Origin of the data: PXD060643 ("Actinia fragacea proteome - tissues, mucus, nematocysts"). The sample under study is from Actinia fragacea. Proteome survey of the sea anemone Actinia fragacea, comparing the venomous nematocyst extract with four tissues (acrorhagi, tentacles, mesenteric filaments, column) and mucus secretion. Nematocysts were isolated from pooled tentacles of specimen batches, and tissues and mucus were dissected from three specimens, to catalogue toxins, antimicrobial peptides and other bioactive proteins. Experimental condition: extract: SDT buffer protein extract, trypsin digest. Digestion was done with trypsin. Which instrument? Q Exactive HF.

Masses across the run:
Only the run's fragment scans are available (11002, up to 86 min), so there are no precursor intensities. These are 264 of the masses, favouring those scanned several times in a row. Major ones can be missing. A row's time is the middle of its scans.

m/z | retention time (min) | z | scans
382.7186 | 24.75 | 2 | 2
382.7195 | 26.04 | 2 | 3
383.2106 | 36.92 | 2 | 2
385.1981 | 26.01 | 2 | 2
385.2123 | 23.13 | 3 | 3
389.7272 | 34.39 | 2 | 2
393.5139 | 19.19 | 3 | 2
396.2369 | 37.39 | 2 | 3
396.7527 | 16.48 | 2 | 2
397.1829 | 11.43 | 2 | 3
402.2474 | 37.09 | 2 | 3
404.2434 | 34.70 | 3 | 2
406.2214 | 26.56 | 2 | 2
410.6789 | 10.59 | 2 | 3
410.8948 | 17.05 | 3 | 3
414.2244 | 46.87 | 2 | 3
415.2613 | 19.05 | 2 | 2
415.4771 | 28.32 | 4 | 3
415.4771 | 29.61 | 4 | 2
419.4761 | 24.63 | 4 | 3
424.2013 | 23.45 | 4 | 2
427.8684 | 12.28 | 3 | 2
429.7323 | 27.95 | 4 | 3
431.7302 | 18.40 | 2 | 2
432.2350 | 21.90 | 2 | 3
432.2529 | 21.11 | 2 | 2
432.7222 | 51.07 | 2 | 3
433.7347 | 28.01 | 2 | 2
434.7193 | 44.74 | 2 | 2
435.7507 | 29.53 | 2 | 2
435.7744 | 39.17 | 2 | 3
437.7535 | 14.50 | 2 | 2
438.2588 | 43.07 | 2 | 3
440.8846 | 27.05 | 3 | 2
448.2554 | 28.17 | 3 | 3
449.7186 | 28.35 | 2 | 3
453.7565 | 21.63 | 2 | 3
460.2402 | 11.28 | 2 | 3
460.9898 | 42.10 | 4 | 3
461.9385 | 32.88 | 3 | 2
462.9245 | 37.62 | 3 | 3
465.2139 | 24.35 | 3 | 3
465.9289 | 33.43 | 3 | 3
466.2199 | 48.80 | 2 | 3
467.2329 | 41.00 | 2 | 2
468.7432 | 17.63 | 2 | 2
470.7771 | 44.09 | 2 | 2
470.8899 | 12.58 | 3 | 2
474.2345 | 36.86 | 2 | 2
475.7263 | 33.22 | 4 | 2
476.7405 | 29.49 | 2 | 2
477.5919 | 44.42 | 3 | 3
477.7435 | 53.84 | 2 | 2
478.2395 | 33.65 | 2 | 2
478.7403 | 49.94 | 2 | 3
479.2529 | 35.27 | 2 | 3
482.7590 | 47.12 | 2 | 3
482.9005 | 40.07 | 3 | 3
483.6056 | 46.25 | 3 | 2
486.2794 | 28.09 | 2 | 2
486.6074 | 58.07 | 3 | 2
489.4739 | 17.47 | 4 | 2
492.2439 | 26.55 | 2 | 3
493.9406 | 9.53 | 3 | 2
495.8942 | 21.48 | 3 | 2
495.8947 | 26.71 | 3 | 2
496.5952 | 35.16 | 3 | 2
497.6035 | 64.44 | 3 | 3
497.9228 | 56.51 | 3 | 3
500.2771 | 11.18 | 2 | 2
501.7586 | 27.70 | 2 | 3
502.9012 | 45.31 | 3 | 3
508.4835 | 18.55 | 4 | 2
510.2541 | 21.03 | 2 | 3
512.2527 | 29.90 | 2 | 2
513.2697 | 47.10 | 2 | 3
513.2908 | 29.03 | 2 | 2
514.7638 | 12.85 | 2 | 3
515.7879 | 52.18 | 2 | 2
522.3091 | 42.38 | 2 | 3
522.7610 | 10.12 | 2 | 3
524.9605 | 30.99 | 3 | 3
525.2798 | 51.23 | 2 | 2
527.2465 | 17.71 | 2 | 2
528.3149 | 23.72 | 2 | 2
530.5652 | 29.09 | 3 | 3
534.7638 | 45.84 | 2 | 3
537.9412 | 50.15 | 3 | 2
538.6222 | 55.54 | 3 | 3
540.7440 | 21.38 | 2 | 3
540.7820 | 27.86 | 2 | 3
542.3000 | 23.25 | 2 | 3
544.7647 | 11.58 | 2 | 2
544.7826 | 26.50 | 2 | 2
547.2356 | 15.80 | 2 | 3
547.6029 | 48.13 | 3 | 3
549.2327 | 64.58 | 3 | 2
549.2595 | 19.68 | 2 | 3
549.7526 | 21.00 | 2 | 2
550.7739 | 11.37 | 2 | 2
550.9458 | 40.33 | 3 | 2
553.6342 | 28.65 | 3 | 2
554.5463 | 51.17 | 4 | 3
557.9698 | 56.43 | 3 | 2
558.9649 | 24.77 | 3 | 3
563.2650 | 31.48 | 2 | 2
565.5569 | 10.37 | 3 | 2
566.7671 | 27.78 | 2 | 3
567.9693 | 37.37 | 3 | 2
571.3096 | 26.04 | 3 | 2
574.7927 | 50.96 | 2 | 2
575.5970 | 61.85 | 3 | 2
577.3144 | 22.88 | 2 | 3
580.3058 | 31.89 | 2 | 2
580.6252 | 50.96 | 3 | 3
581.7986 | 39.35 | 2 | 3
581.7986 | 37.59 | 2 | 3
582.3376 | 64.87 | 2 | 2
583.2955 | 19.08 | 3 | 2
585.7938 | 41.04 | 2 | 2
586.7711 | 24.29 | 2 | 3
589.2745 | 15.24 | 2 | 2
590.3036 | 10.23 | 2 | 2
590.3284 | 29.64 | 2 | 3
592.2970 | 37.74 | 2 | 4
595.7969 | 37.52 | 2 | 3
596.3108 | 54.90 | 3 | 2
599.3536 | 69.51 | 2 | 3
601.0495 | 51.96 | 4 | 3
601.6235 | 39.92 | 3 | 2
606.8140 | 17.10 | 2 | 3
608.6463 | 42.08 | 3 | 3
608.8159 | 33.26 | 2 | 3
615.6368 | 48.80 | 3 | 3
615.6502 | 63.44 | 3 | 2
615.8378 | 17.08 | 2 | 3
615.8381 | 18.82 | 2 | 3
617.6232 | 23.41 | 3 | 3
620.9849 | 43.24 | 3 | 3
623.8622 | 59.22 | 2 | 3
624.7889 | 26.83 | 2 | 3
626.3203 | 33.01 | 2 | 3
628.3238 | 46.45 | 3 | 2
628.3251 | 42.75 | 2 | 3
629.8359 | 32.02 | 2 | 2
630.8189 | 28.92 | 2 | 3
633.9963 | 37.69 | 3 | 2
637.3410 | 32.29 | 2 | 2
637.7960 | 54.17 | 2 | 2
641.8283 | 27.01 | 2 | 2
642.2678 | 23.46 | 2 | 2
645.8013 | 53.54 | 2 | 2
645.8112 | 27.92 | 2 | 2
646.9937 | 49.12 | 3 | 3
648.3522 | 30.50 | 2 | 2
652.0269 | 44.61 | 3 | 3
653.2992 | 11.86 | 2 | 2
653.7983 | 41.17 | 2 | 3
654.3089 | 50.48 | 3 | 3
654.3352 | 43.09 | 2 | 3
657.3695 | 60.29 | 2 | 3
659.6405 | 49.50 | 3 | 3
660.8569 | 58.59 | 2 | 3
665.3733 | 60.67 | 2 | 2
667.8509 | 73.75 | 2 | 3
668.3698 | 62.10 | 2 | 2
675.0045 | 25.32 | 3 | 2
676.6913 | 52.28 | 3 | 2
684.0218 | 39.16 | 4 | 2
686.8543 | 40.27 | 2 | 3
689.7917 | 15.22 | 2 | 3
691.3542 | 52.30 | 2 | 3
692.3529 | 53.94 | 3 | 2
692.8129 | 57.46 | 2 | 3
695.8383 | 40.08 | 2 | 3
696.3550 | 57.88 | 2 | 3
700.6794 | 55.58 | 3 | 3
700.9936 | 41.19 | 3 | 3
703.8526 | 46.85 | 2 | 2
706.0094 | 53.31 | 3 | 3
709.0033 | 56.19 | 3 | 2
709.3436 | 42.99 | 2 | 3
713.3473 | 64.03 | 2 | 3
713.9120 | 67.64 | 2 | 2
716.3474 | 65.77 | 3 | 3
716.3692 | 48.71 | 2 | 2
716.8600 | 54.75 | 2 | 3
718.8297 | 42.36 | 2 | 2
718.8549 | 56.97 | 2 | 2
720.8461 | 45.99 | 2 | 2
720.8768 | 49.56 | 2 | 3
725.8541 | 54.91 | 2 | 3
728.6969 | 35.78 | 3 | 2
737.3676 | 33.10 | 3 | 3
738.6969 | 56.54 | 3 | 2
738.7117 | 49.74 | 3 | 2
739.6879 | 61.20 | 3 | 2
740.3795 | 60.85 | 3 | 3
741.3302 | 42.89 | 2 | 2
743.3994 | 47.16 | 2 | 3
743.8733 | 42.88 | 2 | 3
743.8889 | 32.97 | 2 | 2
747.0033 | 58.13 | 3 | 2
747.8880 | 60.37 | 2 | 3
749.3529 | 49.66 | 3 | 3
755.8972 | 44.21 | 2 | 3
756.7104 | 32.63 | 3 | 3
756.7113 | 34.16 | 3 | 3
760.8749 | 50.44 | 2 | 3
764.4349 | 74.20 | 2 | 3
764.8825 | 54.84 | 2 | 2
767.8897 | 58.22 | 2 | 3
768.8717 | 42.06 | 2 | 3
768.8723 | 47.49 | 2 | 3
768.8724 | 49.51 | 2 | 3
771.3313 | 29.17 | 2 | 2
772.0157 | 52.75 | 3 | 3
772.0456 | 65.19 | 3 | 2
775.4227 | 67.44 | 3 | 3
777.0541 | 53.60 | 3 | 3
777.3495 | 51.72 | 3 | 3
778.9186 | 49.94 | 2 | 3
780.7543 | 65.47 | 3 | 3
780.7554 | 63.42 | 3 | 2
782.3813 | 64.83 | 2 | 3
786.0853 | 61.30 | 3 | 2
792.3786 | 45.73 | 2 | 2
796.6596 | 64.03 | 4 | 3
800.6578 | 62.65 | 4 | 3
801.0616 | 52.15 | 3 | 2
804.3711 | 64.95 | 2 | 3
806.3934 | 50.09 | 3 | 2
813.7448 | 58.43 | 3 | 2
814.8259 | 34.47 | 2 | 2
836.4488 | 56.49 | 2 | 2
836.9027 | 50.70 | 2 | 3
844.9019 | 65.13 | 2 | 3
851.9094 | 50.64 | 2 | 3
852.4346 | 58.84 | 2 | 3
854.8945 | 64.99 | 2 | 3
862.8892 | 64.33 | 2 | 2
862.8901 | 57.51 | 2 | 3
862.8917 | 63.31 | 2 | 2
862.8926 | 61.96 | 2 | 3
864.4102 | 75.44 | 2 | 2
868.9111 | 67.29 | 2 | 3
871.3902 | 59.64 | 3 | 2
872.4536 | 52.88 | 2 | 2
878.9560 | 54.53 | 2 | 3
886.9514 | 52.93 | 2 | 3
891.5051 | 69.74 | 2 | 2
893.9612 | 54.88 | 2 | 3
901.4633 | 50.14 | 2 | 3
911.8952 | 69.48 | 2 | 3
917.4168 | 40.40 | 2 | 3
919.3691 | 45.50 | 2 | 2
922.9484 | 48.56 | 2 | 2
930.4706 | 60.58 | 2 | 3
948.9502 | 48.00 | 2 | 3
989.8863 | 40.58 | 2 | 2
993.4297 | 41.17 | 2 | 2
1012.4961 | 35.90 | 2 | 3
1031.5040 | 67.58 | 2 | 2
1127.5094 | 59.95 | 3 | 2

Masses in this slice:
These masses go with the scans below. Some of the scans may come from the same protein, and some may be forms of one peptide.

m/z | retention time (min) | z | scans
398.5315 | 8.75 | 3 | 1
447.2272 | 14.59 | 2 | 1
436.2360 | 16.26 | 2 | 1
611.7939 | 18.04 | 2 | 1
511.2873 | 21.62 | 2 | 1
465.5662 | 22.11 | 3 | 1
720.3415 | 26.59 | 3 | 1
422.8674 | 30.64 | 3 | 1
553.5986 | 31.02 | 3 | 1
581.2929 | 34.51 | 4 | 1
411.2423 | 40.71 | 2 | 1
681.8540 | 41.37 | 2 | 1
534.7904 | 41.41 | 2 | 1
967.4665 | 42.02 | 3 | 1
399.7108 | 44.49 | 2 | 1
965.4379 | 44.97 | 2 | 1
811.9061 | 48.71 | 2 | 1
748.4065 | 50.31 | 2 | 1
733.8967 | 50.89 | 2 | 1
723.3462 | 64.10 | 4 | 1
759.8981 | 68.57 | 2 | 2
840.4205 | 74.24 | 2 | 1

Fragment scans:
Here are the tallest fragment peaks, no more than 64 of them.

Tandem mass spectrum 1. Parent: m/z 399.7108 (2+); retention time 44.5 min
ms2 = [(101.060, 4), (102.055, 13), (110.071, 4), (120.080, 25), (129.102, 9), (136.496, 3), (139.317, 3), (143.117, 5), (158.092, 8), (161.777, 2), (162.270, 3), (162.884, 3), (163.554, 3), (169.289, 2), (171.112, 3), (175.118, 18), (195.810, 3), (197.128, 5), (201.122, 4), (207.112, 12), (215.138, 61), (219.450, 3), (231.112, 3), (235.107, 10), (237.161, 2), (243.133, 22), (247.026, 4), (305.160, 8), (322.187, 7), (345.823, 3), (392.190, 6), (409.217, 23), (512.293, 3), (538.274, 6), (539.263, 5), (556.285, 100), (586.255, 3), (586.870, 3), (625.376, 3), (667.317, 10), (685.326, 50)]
Assignment: unassigned

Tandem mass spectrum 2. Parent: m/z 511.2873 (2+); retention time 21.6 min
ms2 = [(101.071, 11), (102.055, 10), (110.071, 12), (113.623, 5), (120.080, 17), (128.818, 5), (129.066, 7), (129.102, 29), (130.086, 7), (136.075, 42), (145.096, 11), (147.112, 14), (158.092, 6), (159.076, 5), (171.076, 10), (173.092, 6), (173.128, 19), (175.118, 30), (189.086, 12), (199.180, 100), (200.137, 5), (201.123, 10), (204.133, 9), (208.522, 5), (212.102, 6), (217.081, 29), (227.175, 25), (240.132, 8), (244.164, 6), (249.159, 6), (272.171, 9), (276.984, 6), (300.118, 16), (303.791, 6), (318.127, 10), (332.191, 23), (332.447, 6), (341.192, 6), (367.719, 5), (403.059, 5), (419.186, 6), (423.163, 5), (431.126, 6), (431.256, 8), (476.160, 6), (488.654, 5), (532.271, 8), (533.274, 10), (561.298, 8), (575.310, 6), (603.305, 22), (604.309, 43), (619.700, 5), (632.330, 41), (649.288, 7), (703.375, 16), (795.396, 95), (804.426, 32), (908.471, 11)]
Assignment: IIYGGSVNAK - confident, 99%
From: Triosephosphate isomerase (LOC116304410, A0A6P8IS64, Actinia tenebrosa)
Labelled peaks: 199.180 a2 | 795.396 y8 | 136.075 immonium Y | 632.330 y7 | 804.426 b8 | 129.102 y1-H2O | 227.175 b2 | 332.191 y3 | 147.112 y1 | 908.471 y9 | 201.123 y2-NH3 | 431.256 y4 | 130.086 y1-NH3 | 575.310 y6 | 200.137 y2-H2O
Probable second peptide in the scan: TDTVALEDR (2+), giving 175.118 y1 | 217.081 b2 | 318.127 b3 | 419.186 y3 | 532.271 y4 | 603.305 y5

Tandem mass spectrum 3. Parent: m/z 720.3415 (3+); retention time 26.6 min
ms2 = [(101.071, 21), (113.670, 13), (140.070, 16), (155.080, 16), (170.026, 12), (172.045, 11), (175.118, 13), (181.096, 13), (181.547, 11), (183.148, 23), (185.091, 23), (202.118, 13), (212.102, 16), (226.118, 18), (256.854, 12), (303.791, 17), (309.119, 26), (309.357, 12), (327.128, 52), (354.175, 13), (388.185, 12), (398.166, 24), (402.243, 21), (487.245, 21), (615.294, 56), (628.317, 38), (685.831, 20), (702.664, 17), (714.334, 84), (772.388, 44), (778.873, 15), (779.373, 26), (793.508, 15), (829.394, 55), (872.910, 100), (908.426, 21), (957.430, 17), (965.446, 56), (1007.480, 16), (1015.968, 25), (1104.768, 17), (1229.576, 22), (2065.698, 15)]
Assignment: QTNASTWDRPTEPASDQVR - confident, 99%
From: Peptidyl-prolyl cis-trans isomerase (LOC116304952, A0A6P8IUJ7, Actinia tenebrosa)
Labelled peaks: 872.910 y15++ | 714.334 p-H2O+++ | 965.446 y17++ | 829.394 y14++ | 327.128 b3-NH3 | 772.388 y7 | 628.317 y11++ | 779.373 y13++ isotope | 1015.968 y18++ | 398.166 b4-NH3 | 402.243 y3 | 101.071 a1 | 908.426 y16++ | 685.831 y12++ | 212.102 b2-H2O | 778.873 y13++ | 175.118 y1 | 202.118 a2

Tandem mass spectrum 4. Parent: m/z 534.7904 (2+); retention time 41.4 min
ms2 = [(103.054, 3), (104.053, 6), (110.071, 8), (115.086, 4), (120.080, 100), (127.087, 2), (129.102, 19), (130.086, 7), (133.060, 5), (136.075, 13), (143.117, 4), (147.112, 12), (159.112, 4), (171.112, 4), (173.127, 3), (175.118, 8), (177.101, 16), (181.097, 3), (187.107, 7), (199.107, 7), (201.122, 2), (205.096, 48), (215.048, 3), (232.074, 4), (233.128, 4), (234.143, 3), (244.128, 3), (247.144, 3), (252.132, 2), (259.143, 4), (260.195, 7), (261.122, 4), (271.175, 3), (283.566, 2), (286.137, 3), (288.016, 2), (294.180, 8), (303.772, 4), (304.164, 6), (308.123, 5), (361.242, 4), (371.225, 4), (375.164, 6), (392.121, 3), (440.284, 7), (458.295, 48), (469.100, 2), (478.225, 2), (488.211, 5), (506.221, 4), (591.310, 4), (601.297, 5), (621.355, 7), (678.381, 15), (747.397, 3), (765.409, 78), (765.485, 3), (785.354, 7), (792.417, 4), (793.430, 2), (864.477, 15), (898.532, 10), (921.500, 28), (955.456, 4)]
Assignment: FGVSGYPTIK - confident, 99%
From: protein disulfide-isomerase (LOC116305384, A0A6P8IV09, Actinia tenebrosa)
Labelled peaks: 120.080 immonium F | 765.409 y7 | 205.096 b2 | 458.295 y4 | 921.500 y9 | 129.102 y1-H2O | 177.101 a2 | 678.381 y6 | 864.477 y8 | 136.075 immonium Y | 147.112 y1 | 130.086 y1-NH3 | 621.355 y5 | 260.195 y2 | 440.284 y4-H2O | 199.107 int. PT | 187.107 int. VS | 304.164 b3 | 308.123 int. SGY | 233.128 int. YP-CO | 159.112 int. VS-CO | 261.122 int. YP | 171.112 int. PT-CO | 361.242 y3 | 244.128 int. GVS | 181.097 int. PT-H2O | 747.397 y7-H2O

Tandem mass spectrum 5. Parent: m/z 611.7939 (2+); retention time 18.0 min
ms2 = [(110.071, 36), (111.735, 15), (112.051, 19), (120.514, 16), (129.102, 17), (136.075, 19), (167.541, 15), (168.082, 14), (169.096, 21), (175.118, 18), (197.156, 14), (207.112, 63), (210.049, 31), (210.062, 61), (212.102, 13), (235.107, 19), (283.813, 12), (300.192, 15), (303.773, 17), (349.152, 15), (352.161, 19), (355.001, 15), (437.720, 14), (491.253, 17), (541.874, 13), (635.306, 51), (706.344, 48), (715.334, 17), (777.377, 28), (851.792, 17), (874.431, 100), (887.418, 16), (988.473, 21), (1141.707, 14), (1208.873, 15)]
Assignment: unidentified

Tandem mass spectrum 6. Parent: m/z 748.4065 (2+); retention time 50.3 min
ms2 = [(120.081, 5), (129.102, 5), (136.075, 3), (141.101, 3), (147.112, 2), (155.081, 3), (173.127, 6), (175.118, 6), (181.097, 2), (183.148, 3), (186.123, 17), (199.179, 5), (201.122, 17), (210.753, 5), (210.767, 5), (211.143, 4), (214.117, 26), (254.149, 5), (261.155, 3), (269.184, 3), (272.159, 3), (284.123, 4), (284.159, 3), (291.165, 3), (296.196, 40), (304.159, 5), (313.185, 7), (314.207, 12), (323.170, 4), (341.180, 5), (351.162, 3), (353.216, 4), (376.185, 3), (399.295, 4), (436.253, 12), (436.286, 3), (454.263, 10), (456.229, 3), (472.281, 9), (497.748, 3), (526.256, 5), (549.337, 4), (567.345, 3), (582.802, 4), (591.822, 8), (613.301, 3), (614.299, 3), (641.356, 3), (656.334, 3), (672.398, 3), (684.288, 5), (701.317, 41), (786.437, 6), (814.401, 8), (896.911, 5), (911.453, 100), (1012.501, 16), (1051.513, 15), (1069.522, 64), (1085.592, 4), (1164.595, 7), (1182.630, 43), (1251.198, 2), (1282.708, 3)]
Assignment: LSIIGTPLPGNEER - confident, 99%
From: Uncharacterized protein LOC116304415 (LOC116304415, A0A6P8IV47, Actinia tenebrosa)
Labelled peaks: 911.453 y8 | 1069.522 y10 | 701.317 y6 | 296.196 b3-H2O | 201.122 b2 | 1012.501 y9 | 1051.513 y10-H2O | 314.207 b3 | 814.401 y7 | 1164.595 y11-H2O | 175.118 y1 | 173.127 a2 | 304.159 y2 | 254.149 int. IGT-H2O | 526.256 y10-H2O++ | 684.288 y6-NH3 | 211.143 int. PL | 582.802 y11-H2O++ | 456.229 y8++ | 272.159 int. IGT | 183.148 int. PL-CO | 155.081 int. PG | 567.345 b6-H2O | 497.748 y9-H2O++

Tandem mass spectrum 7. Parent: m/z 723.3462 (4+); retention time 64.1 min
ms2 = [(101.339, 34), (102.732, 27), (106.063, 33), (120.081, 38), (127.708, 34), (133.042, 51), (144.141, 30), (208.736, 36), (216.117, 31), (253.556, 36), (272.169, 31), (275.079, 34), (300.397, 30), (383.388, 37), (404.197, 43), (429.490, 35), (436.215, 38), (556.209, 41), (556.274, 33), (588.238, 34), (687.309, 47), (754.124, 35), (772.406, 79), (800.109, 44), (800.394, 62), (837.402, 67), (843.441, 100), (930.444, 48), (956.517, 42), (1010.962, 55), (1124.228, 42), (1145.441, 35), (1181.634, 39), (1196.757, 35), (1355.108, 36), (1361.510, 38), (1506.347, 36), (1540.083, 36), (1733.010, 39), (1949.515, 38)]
Assignment: AINC[Carbamidomethyl]EVIAC[Carbamidomethyl]SVDSQYSHLAWTNVPR - fairly confident, 90%
From: thioredoxin-dependent peroxiredoxin (LOC116290923, A0A6P8HMN3, Actinia tenebrosa)
Labelled peaks: 843.441 y7 | 772.406 y6 | 837.402 y14++ | 800.394 b7 | 133.042 immonium C(cam) | 930.444 y16++ | 687.309 b6 | 956.517 y8 | 588.238 b5 | 272.169 y2

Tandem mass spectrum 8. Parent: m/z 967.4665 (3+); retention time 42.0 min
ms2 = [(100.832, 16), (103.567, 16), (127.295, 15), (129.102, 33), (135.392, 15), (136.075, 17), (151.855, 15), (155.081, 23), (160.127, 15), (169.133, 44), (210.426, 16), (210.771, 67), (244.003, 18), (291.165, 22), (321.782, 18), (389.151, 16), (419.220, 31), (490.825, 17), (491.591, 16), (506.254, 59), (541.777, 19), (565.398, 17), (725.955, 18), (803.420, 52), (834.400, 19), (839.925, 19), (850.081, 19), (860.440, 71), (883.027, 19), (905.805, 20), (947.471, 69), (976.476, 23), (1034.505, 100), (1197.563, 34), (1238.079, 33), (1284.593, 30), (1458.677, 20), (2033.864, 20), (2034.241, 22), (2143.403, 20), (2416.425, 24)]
Assignment: ATGPVGADFKPLSSNSSSYSSGPTVSGASGK - fairly confident, 90%
From: BUB3-interacting and GLEBS motif-containing protein ZNF207-like (LOC116304245, A0A6P8IRP3, Actinia tenebrosa)
Labelled peaks: 1034.505 y12 | 860.440 y10 | 947.471 y11 | 506.254 y6 | 803.420 y9 | 1197.563 y13 | 129.102 y1-H2O | 1238.079 y26++ | 419.220 y5 | 1284.593 y14 | 155.081 b2-H2O | 291.165 y3 | 1458.677 y16 | 136.075 immonium Y

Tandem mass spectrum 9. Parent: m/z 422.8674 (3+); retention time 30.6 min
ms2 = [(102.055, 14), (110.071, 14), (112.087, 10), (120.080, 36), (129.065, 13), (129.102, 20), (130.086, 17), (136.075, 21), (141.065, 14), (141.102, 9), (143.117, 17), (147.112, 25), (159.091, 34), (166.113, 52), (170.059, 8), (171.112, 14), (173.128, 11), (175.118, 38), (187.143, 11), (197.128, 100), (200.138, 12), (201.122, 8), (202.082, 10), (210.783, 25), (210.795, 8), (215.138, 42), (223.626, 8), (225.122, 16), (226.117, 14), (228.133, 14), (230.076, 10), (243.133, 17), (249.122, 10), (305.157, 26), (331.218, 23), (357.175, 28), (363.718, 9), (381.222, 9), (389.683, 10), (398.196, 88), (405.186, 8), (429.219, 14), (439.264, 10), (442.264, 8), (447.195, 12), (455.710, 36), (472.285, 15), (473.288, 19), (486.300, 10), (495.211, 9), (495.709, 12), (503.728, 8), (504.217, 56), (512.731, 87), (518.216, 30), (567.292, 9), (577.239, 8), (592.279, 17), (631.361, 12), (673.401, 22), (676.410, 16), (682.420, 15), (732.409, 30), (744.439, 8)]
Assignment: ELNDWYDRR - confident, 99%
From: Clathrin light chain (LOC116291956, A0A6P8HQW3, Actinia tenebrosa)
Labelled peaks: 398.196 y5++ | 512.731 y7++ | 504.217 y7-NH3++ | 166.113 y2++ | 215.138 a2 | 175.118 y1 | 455.710 y6++ | 159.091 immonium W | 357.175 b3 | 305.157 y4++ | 331.218 y2 | 136.075 immonium Y | 243.133 b2 | 592.279 y4-NH3 | 225.122 b2-H2O | 429.219 y3-NH3 | 228.133 int. LN | 102.055 a1 | 200.138 int. LN-CO | 447.195 y6-NH3++ | 112.087 immonium R-NH3 | 389.683 y5-NH3++ | 202.082 int. ND-CO | 230.076 int. ND | 223.626 y3++ | 503.728 y7-H2O++

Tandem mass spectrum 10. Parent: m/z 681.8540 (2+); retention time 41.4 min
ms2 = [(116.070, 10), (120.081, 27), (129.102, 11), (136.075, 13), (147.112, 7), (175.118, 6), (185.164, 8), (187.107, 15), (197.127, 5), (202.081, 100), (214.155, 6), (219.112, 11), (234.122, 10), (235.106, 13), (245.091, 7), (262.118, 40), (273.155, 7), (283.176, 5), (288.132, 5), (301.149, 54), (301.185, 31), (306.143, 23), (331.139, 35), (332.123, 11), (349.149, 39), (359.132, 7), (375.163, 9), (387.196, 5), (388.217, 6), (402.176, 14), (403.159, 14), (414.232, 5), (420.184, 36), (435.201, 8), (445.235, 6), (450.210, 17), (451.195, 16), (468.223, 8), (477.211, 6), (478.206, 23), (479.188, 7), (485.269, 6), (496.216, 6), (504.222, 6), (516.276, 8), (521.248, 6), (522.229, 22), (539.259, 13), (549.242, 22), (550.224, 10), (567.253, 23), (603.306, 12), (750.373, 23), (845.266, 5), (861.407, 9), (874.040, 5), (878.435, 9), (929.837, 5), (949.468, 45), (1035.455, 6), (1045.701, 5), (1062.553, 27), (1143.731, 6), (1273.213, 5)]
Assignment: SNVLAQFSAGSPGK - confident, 99%
From: protein disulfide-isomerase (LOC116305384, A0A6P8IV09, Actinia tenebrosa)
Labelled peaks: 202.081 b2 | 301.149 b3 | 949.468 y10 | 301.185 y3 | 120.081 immonium F | 1062.553 y11 | 750.373 y8 | 306.143 int. FSA | 187.107 y2-NH3 | 235.106 int. FS | 603.306 y7 | 129.102 y1-H2O | 861.407 y9-NH3 | 878.435 y9 | 516.276 y6 | 273.155 a3 | 147.112 y1 | 388.217 y4 | 445.235 y5 | 485.269 b5 | 283.176 y3-H2O | 414.232 b4 | 288.132 int. FSA-H2O

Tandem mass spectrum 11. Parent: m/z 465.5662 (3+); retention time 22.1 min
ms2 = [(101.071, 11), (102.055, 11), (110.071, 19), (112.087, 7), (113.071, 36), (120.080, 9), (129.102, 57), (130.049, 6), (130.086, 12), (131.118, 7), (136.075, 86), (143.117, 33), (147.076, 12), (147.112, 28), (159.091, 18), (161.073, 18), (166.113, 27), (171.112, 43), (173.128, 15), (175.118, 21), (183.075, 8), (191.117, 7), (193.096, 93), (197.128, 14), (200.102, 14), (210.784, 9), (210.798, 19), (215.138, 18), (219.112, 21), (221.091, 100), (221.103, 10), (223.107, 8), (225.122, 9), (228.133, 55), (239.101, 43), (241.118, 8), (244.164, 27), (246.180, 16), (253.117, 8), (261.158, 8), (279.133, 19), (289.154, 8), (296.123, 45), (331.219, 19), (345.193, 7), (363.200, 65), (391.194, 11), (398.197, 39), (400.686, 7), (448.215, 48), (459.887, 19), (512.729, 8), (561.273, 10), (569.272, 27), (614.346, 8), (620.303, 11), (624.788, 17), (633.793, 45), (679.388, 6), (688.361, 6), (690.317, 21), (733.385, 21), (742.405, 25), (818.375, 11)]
Compared with scan 9, the neutral mass is about 128.10 Da heavier. The peaks in common include scan 9's y1, y2, y2++, y5++ and y7++.
Assignment: KELNDWYDRR - confident, 99%
From: Clathrin light chain (LOC116291956, A0A6P8HQW3, Actinia tenebrosa)
Labelled peaks: 136.075 immonium Y | 633.793 y9++ | 398.197 y5++ | 166.113 y2++ | 569.272 y8++ | 175.118 y1 | 459.887 p-NH3+++ | 331.219 y2 | 159.091 immonium W | 624.788 y9-H2O++ | 102.055 immonium E | 512.729 y7++ | 241.118 b2-NH3 | 112.087 immonium R-NH3

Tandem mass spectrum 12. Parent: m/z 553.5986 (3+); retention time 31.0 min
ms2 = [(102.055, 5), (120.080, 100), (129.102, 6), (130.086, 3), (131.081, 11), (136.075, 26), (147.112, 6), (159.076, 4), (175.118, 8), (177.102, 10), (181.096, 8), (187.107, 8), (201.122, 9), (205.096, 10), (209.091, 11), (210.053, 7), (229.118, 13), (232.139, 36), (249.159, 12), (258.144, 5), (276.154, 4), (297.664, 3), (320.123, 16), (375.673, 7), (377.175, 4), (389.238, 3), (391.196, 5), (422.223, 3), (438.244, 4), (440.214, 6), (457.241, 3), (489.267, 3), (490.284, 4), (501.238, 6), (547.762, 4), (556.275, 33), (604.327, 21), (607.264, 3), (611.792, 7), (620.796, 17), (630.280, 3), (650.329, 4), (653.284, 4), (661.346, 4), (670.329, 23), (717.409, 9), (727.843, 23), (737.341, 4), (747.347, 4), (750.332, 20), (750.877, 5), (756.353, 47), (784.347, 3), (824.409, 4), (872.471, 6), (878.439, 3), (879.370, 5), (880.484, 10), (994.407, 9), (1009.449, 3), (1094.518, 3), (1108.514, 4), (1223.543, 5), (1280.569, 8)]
Assignment: FGDVEPIRDEGPDGR - confident, 99%
From: Uncharacterized protein LOC116305851 isoform X1 (LOC116305851, A0A6P8IWC8, Actinia tenebrosa)
Labelled peaks: 120.080 immonium F | 756.353 y14++ | 232.139 y2 | 556.275 y10++ | 670.329 y12++ | 727.843 y13++ | 620.796 y11++ | 320.123 b3 | 177.102 a2 | 205.096 b2 | 175.118 y1 | 611.792 y11-H2O++ | 501.238 y5 | 102.055 immonium E | 547.762 y10-NH3++ | 747.347 y14-H2O++ | 630.280 y6 | 1094.518 y10-NH3
Probable second peptide in the scan: IDEPFESDR (2+), giving 229.118 b2 | 377.175 y3 | 653.284 y5 | 750.332 y6 | 994.407 y8

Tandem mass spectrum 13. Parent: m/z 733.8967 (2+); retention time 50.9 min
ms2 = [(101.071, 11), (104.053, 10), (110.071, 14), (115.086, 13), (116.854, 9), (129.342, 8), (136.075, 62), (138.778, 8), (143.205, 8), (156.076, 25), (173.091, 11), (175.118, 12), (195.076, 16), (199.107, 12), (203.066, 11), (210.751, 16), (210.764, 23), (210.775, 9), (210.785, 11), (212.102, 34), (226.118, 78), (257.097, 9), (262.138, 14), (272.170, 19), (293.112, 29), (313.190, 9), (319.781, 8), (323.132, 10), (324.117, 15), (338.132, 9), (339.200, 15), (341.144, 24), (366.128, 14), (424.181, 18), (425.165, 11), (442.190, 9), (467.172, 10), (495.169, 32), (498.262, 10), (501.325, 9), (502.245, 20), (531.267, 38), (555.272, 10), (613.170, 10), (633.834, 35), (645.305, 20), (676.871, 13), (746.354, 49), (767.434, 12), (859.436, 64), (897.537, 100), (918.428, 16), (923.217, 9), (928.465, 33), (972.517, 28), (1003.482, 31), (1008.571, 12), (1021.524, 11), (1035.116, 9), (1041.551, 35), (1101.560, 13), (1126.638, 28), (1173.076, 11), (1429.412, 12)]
Assignment: NPETQPLAQLIDK - confident, 99%
From: Uncharacterized protein LOC116304415 (LOC116304415, A0A6P8IV47, Actinia tenebrosa)
Labelled peaks: 897.537 y8 | 212.102 b2 | 1126.638 y10 | 341.144 b3 | 424.181 b4-H2O | 195.076 b2-NH3 | 339.200 int. QPL | 324.117 b3-NH3 | 262.138 y2 | 676.871 y12++ | 1008.571 y9-NH3 | 101.071 immonium Q | 425.165 b4-NH3 | 323.132 b3-H2O | 442.190 b4

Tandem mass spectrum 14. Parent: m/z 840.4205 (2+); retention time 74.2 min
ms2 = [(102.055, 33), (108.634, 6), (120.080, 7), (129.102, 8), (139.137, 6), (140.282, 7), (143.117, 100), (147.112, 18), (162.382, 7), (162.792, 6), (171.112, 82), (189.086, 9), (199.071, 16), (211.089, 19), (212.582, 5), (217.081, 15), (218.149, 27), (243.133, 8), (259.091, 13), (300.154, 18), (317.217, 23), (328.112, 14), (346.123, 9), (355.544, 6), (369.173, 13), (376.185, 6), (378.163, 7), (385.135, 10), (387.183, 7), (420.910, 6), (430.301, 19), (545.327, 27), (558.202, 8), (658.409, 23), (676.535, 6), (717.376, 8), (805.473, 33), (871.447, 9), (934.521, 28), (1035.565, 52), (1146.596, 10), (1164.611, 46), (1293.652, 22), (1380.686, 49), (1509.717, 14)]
Assignment: GLESEETEFLDLVAK - confident, 99%
From: PSME3-interacting protein-like isoform X1 (LOC116296597, A0A6P8HYM3, Actinia tenebrosa)
Labelled peaks: 143.117 a2 | 171.112 b2 | 1035.565 y9 | 1380.686 y12 | 1164.611 y10 | 102.055 immonium E | 805.473 y7 | 934.521 y8 | 545.327 y5 | 218.149 y2 | 658.409 y6 | 317.217 y3 | 1293.652 y11 | 430.301 y4 | 147.112 y1 | 300.154 b3 | 199.071 int. ES-H2O | 217.081 int. ES | 328.112 int. ESE-H2O | 1509.717 y13 | 259.091 int. EE | 369.173 b4-H2O | 1146.596 y10-H2O | 346.123 int. ESE | 189.086 int. ES-CO | 129.102 y1-H2O | 243.133 int. LE | 120.080 immonium F | 387.183 b4 | 378.163 int. TEF | 376.185 int. FLD

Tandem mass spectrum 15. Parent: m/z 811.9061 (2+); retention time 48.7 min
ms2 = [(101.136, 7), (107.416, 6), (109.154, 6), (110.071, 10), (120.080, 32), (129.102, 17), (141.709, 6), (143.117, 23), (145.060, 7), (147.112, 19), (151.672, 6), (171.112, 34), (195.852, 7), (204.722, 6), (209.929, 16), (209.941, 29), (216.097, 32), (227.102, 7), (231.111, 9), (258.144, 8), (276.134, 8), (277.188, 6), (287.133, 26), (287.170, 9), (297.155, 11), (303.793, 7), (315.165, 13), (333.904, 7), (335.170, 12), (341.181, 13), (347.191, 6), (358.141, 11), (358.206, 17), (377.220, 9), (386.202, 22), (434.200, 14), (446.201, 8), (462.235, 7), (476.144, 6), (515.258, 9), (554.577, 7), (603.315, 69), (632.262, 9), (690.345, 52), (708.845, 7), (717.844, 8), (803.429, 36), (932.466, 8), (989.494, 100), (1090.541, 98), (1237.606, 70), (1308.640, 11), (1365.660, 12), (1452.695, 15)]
Assignment: VASGAFTGEISPEMVK - confident, 99%
From: Triosephosphate isomerase (LOC116304410, A0A6P8IS64, Actinia tenebrosa)
Labelled peaks: 989.494 y9 | 1090.541 y10 | 1237.606 y11 | 603.315 y5 | 690.345 y6 | 803.429 y7 | 171.112 b2 | 120.080 immonium F | 216.097 int. ASG | 287.133 int. ASGA | 143.117 a2 | 386.202 b5 | 147.112 y1 | 129.102 y1-H2O | 358.206 a5 | 1452.695 y14 | 315.165 b4 | 1365.660 y13 | 1308.640 y12 | 358.141 int. PEM | 297.155 b4-H2O | 515.258 b6-H2O | 287.170 a4 | 377.220 y3 | 932.466 y8 | 276.134 int. GAF | 258.144 b3 | 717.844 y14-H2O++ | 227.102 int. PE | 145.060 int. SG

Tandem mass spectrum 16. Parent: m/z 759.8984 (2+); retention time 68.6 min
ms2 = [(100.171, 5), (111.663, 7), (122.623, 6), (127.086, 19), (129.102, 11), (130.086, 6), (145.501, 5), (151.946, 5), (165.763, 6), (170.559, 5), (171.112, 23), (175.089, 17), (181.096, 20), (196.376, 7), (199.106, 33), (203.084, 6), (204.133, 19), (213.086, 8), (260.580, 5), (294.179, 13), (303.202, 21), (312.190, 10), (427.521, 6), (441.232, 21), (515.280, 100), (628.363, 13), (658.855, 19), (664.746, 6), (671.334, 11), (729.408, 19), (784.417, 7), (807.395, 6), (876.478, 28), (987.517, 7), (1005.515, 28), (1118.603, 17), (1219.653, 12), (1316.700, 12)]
Assignment: unassigned

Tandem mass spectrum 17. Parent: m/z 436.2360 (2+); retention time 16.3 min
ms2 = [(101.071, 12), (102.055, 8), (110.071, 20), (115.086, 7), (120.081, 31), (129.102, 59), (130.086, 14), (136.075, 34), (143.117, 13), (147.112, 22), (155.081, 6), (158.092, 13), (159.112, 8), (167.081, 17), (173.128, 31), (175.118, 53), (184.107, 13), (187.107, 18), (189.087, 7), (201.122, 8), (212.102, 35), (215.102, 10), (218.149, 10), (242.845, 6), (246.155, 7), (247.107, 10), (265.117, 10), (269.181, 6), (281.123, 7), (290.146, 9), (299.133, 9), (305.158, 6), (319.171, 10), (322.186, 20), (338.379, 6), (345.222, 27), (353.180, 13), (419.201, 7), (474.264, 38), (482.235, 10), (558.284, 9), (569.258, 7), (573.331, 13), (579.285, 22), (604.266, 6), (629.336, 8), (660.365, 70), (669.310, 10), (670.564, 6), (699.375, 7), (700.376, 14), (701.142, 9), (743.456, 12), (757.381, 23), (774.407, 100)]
Assignment: PNSVEGLR - confident, 99%
From: Ubiquitin carboxyl-terminal hydrolase (LOC116305570, A0A6P8IWA9, Actinia tenebrosa)
Labelled peaks: 774.407 y7 | 660.365 y6 | 175.118 y1 | 474.264 y4 | 212.102 b2 | 345.222 y3 | 757.381 y7-NH3 | 187.107 int. SV | 158.092 y1-NH3 | 573.331 y5 | 184.107 a2 | 299.133 b3 | 102.055 immonium E | 159.112 int. SV-CO | 281.123 b3-H2O

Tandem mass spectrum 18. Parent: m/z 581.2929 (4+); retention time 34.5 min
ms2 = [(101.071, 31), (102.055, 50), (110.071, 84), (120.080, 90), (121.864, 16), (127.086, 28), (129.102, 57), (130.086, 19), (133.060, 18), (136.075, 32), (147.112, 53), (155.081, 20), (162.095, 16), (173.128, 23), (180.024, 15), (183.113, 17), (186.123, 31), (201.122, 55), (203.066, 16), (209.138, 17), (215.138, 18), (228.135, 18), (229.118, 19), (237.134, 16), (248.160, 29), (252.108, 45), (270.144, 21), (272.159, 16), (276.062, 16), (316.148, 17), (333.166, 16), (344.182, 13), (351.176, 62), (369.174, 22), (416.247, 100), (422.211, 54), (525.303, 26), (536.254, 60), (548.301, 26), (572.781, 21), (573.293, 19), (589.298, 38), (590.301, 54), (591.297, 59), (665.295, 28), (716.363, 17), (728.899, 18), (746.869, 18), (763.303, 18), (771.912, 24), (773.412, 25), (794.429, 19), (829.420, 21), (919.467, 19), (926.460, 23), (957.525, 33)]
Assignment: HNVANEDSFTLHTVNVQPATK - confident, 99%
From: Uncharacterized protein LOC116298962 (LOC116298962, A0A6P8I4C0, Actinia tenebrosa)
Labelled peaks: 416.247 y4 | 120.080 immonium F | 110.071 immonium H | 351.176 b3 | 536.254 b5 | 129.102 y1-H2O | 201.122 int. TV | 422.211 b4 | 147.112 y1 | 102.055 immonium E | 252.108 b2 | 957.525 y9 | 101.071 immonium Q | 248.160 y2 | 665.295 b6 | 771.912 y14++ | 173.128 int. TV-CO | 270.144 int. PAT | 829.420 y15++ | 130.086 y1-NH3 | 763.303 b7-NH3 | 215.138 int. TL | 183.113 int. TV-H2O | 203.066 int. DS | 333.166 b3-H2O

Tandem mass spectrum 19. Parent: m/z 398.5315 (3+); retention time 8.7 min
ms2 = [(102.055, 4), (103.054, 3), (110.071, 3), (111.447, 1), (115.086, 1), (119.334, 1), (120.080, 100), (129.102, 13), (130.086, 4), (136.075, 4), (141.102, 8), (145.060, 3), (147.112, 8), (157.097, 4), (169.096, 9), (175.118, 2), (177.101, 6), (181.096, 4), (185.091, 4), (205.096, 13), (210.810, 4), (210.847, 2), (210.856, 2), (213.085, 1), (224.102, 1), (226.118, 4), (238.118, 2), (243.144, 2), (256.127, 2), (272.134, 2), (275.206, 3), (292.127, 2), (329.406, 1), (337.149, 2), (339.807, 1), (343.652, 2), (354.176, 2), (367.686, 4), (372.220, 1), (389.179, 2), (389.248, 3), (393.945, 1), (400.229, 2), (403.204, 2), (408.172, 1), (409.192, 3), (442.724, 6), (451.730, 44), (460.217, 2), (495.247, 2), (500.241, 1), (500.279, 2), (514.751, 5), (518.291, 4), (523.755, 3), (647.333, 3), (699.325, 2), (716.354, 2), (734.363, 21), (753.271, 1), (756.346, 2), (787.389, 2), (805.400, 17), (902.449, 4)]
Assignment: FGSPASEENKK - confident, 99%
From: SAP domain-containing ribonucleoprotein-like (LOC116306151, A0A6P8IY28, Actinia tenebrosa)
Labelled peaks: 120.080 immonium F | 451.730 y8++ | 734.363 y6 | 805.400 y7 | 129.102 y1-H2O | 205.096 b2 | 169.096 int. PA | 141.102 int. PA-CO | 147.112 y1 | 177.101 a2 | 442.724 y8-H2O++ | 514.751 y10-H2O++ | 902.449 y8 | 102.055 immonium E | 157.097 int. SP-CO | 518.291 y4 | 130.086 y1-NH3 | 185.091 int. SP | 367.686 y6++ | 145.060 int. GS | 389.248 y3 | 523.755 y10++ | 647.333 y5 | 275.206 y2 | 495.247 y9++ | 500.279 y4-H2O | 389.179 b4 | 403.204 y7++ | 716.354 y6-H2O | 256.127 int. SPA | 292.127 b3 | 238.118 int. SPA-H2O | 787.389 y7-H2O | 243.144 int. NK | 460.217 b5 | 372.220 y3-NH3

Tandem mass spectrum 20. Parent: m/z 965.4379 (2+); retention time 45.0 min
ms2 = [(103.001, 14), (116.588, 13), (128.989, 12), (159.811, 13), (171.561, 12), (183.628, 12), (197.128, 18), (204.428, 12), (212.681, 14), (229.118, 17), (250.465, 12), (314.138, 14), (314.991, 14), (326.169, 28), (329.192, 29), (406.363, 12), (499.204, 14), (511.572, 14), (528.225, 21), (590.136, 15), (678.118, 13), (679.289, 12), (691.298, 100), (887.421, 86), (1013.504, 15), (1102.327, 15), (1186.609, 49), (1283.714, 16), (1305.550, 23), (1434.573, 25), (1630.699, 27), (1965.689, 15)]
Assignment: DIAPVESDSEPVPMQC[Carbamidomethyl]R - fairly confident, 90%
From: Caspase-3-like (LOC116305833, A0A6P8J0G4, Actinia tenebrosa)
Labelled peaks: 691.298 y5 | 887.421 y7 | 326.169 int. PVE | 1630.699 y14 | 1434.573 y12 | 1305.550 y11 | 528.225 int. PVESD | 229.118 b2

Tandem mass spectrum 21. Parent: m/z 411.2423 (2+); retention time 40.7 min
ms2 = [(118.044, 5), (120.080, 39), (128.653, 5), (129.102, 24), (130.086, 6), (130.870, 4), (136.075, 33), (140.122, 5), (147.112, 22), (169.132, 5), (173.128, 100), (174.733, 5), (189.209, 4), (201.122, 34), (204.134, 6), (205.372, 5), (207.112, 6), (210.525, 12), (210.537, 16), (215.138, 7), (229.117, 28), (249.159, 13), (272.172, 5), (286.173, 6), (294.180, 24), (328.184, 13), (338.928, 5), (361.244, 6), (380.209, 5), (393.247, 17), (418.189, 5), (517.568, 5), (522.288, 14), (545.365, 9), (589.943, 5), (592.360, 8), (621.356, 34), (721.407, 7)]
Assignment: SLVEVFK - fairly confident, 85%
From: Caspase-3-like (LOC116305833, A0A6P8J0G4, Actinia tenebrosa)
Labelled peaks: 173.128 a2 | 120.080 immonium F | 621.356 y5 | 201.122 b2 | 229.117 int. VE | 294.180 y2 | 129.102 y1-H2O | 147.112 y1 | 393.247 y3 | 522.288 y4 | 328.184 int. VEV | 130.086 y1-NH3

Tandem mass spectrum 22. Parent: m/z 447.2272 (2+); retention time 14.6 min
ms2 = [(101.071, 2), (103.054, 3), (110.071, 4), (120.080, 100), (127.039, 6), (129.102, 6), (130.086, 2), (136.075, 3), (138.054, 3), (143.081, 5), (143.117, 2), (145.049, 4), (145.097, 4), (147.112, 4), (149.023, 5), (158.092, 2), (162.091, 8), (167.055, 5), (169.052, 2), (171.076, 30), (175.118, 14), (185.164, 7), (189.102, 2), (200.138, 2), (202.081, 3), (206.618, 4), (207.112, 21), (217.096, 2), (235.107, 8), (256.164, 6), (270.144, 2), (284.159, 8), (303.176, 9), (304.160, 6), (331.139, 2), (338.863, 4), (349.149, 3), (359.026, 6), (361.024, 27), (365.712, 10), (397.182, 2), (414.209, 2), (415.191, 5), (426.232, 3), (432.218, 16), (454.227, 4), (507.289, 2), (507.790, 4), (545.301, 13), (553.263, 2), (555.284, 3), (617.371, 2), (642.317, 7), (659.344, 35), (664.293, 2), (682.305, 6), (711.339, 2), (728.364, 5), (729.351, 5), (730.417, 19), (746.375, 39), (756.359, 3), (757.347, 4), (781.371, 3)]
Assignment: FSNIQER - confident, 99%
From: glycogenin glucosyltransferase (LOC116291870, A0A6P8HJB6, Actinia tenebrosa)
Labelled peaks: 120.080 immonium F | 746.375 y6 | 659.344 y5 | 207.112 a2 | 432.218 y3 | 175.118 y1 | 545.301 y4 | 235.107 b2 | 642.317 y5-NH3 | 304.160 y2 | 729.351 y6-NH3 | 415.191 y3-NH3 | 728.364 y6-H2O | 202.081 int. SN | 349.149 b3 | 158.092 y1-NH3 | 331.139 b3-H2O | 217.096 b2-H2O | 414.209 y3-H2O | 101.071 immonium Q

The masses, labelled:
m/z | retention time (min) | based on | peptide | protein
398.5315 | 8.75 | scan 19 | FGSPASEENKK | SAP domain-containing ribonucleoprotein-like (A0A6P8IY28)
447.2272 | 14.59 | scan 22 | FSNIQER | glycogenin glucosyltransferase (A0A6P8HJB6)
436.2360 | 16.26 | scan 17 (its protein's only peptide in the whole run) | PNSVEGLR | Ubiquitin carboxyl-terminal hydrolase (A0A6P8IWA9) (rests on one peptide)
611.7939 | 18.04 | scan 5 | unlabelled | -
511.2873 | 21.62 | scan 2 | IIYGGSVNAK | Triosephosphate isomerase (A0A6P8IS64)
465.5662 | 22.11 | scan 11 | KELNDWYDRR | Clathrin light chain (A0A6P8HQW3)
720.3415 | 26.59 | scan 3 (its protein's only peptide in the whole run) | QTNASTWDRPTEPASDQVR | Peptidyl-prolyl cis-trans isomerase (A0A6P8IUJ7) (rests on one peptide)
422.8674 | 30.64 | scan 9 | ELNDWYDRR | Clathrin light chain (A0A6P8HQW3)
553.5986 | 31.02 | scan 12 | FGDVEPIRDEGPDGR | Uncharacterized protein LOC116305851 isoform X1 (A0A6P8IWC8)
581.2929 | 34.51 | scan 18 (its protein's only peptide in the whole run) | HNVANEDSFTLHTVNVQPATK | Uncharacterized protein LOC116298962 (A0A6P8I4C0) (rests on one peptide)
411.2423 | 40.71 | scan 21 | SLVEVFK | Caspase-3-like (A0A6P8J0G4)
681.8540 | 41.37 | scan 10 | SNVLAQFSAGSPGK | protein disulfide-isomerase (A0A6P8IV09)
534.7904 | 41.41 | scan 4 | FGVSGYPTIK | protein disulfide-isomerase (A0A6P8IV09)
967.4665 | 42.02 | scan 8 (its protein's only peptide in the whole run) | ATGPVGADFKPLSSNSSSYSSGPTVSGASGK | BUB3-interacting and GLEBS motif-containing protein ZNF207-like (A0A6P8IRP3) (rests on one peptide)
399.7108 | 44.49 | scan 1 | unlabelled | -
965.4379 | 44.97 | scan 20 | DIAPVESDSEPVPMQC[Carbamidomethyl]R | Caspase-3-like (A0A6P8J0G4)
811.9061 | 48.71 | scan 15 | VASGAFTGEISPEMVK | Triosephosphate isomerase (A0A6P8IS64)
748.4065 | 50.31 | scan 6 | LSIIGTPLPGNEER | Uncharacterized protein LOC116304415 (A0A6P8IV47)
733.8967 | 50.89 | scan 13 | NPETQPLAQLIDK | Uncharacterized protein LOC116304415 (A0A6P8IV47)
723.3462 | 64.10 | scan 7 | AINC[Carbamidomethyl]EVIAC[Carbamidomethyl]SVDSQYSHLAWTNVPR | thioredoxin-dependent peroxiredoxin (A0A6P8HMN3)
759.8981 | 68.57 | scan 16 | unlabelled | -
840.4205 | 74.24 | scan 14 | GLESEETEFLDLVAK | PSME3-interacting protein-like isoform X1 (A0A6P8HYM3)

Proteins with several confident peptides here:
- Scans 2 and 15: 2 peptides of Triosephosphate isomerase (LOC116304410, A0A6P8IS64, Actinia tenebrosa). These scans cover residues 68-83 and 205-214 of its 247 residues.
- Scans 4 and 10: 2 peptides of protein disulfide-isomerase (LOC116305384, A0A6P8IV09, Actinia tenebrosa). These scans cover residues 92-101 and 348-361 of its 364 residues.
- Scans 6 and 13: 2 peptides of Uncharacterized protein LOC116304415 (LOC116304415, A0A6P8IV47, Actinia tenebrosa). These scans cover residues 269-281 and 1008-1021 of its 1391 residues.
- Scans 9 and 11: 2 peptides of Clathrin light chain (LOC116291956, A0A6P8HQW3, Actinia tenebrosa). These scans cover residues 122-131 of its 201 residues.
- Scans 20 and 21: 2 peptides of Caspase-3-like (LOC116305833, A0A6P8J0G4, Actinia tenebrosa). These scans cover residues 206-222 and 255-261 of its 309 residues.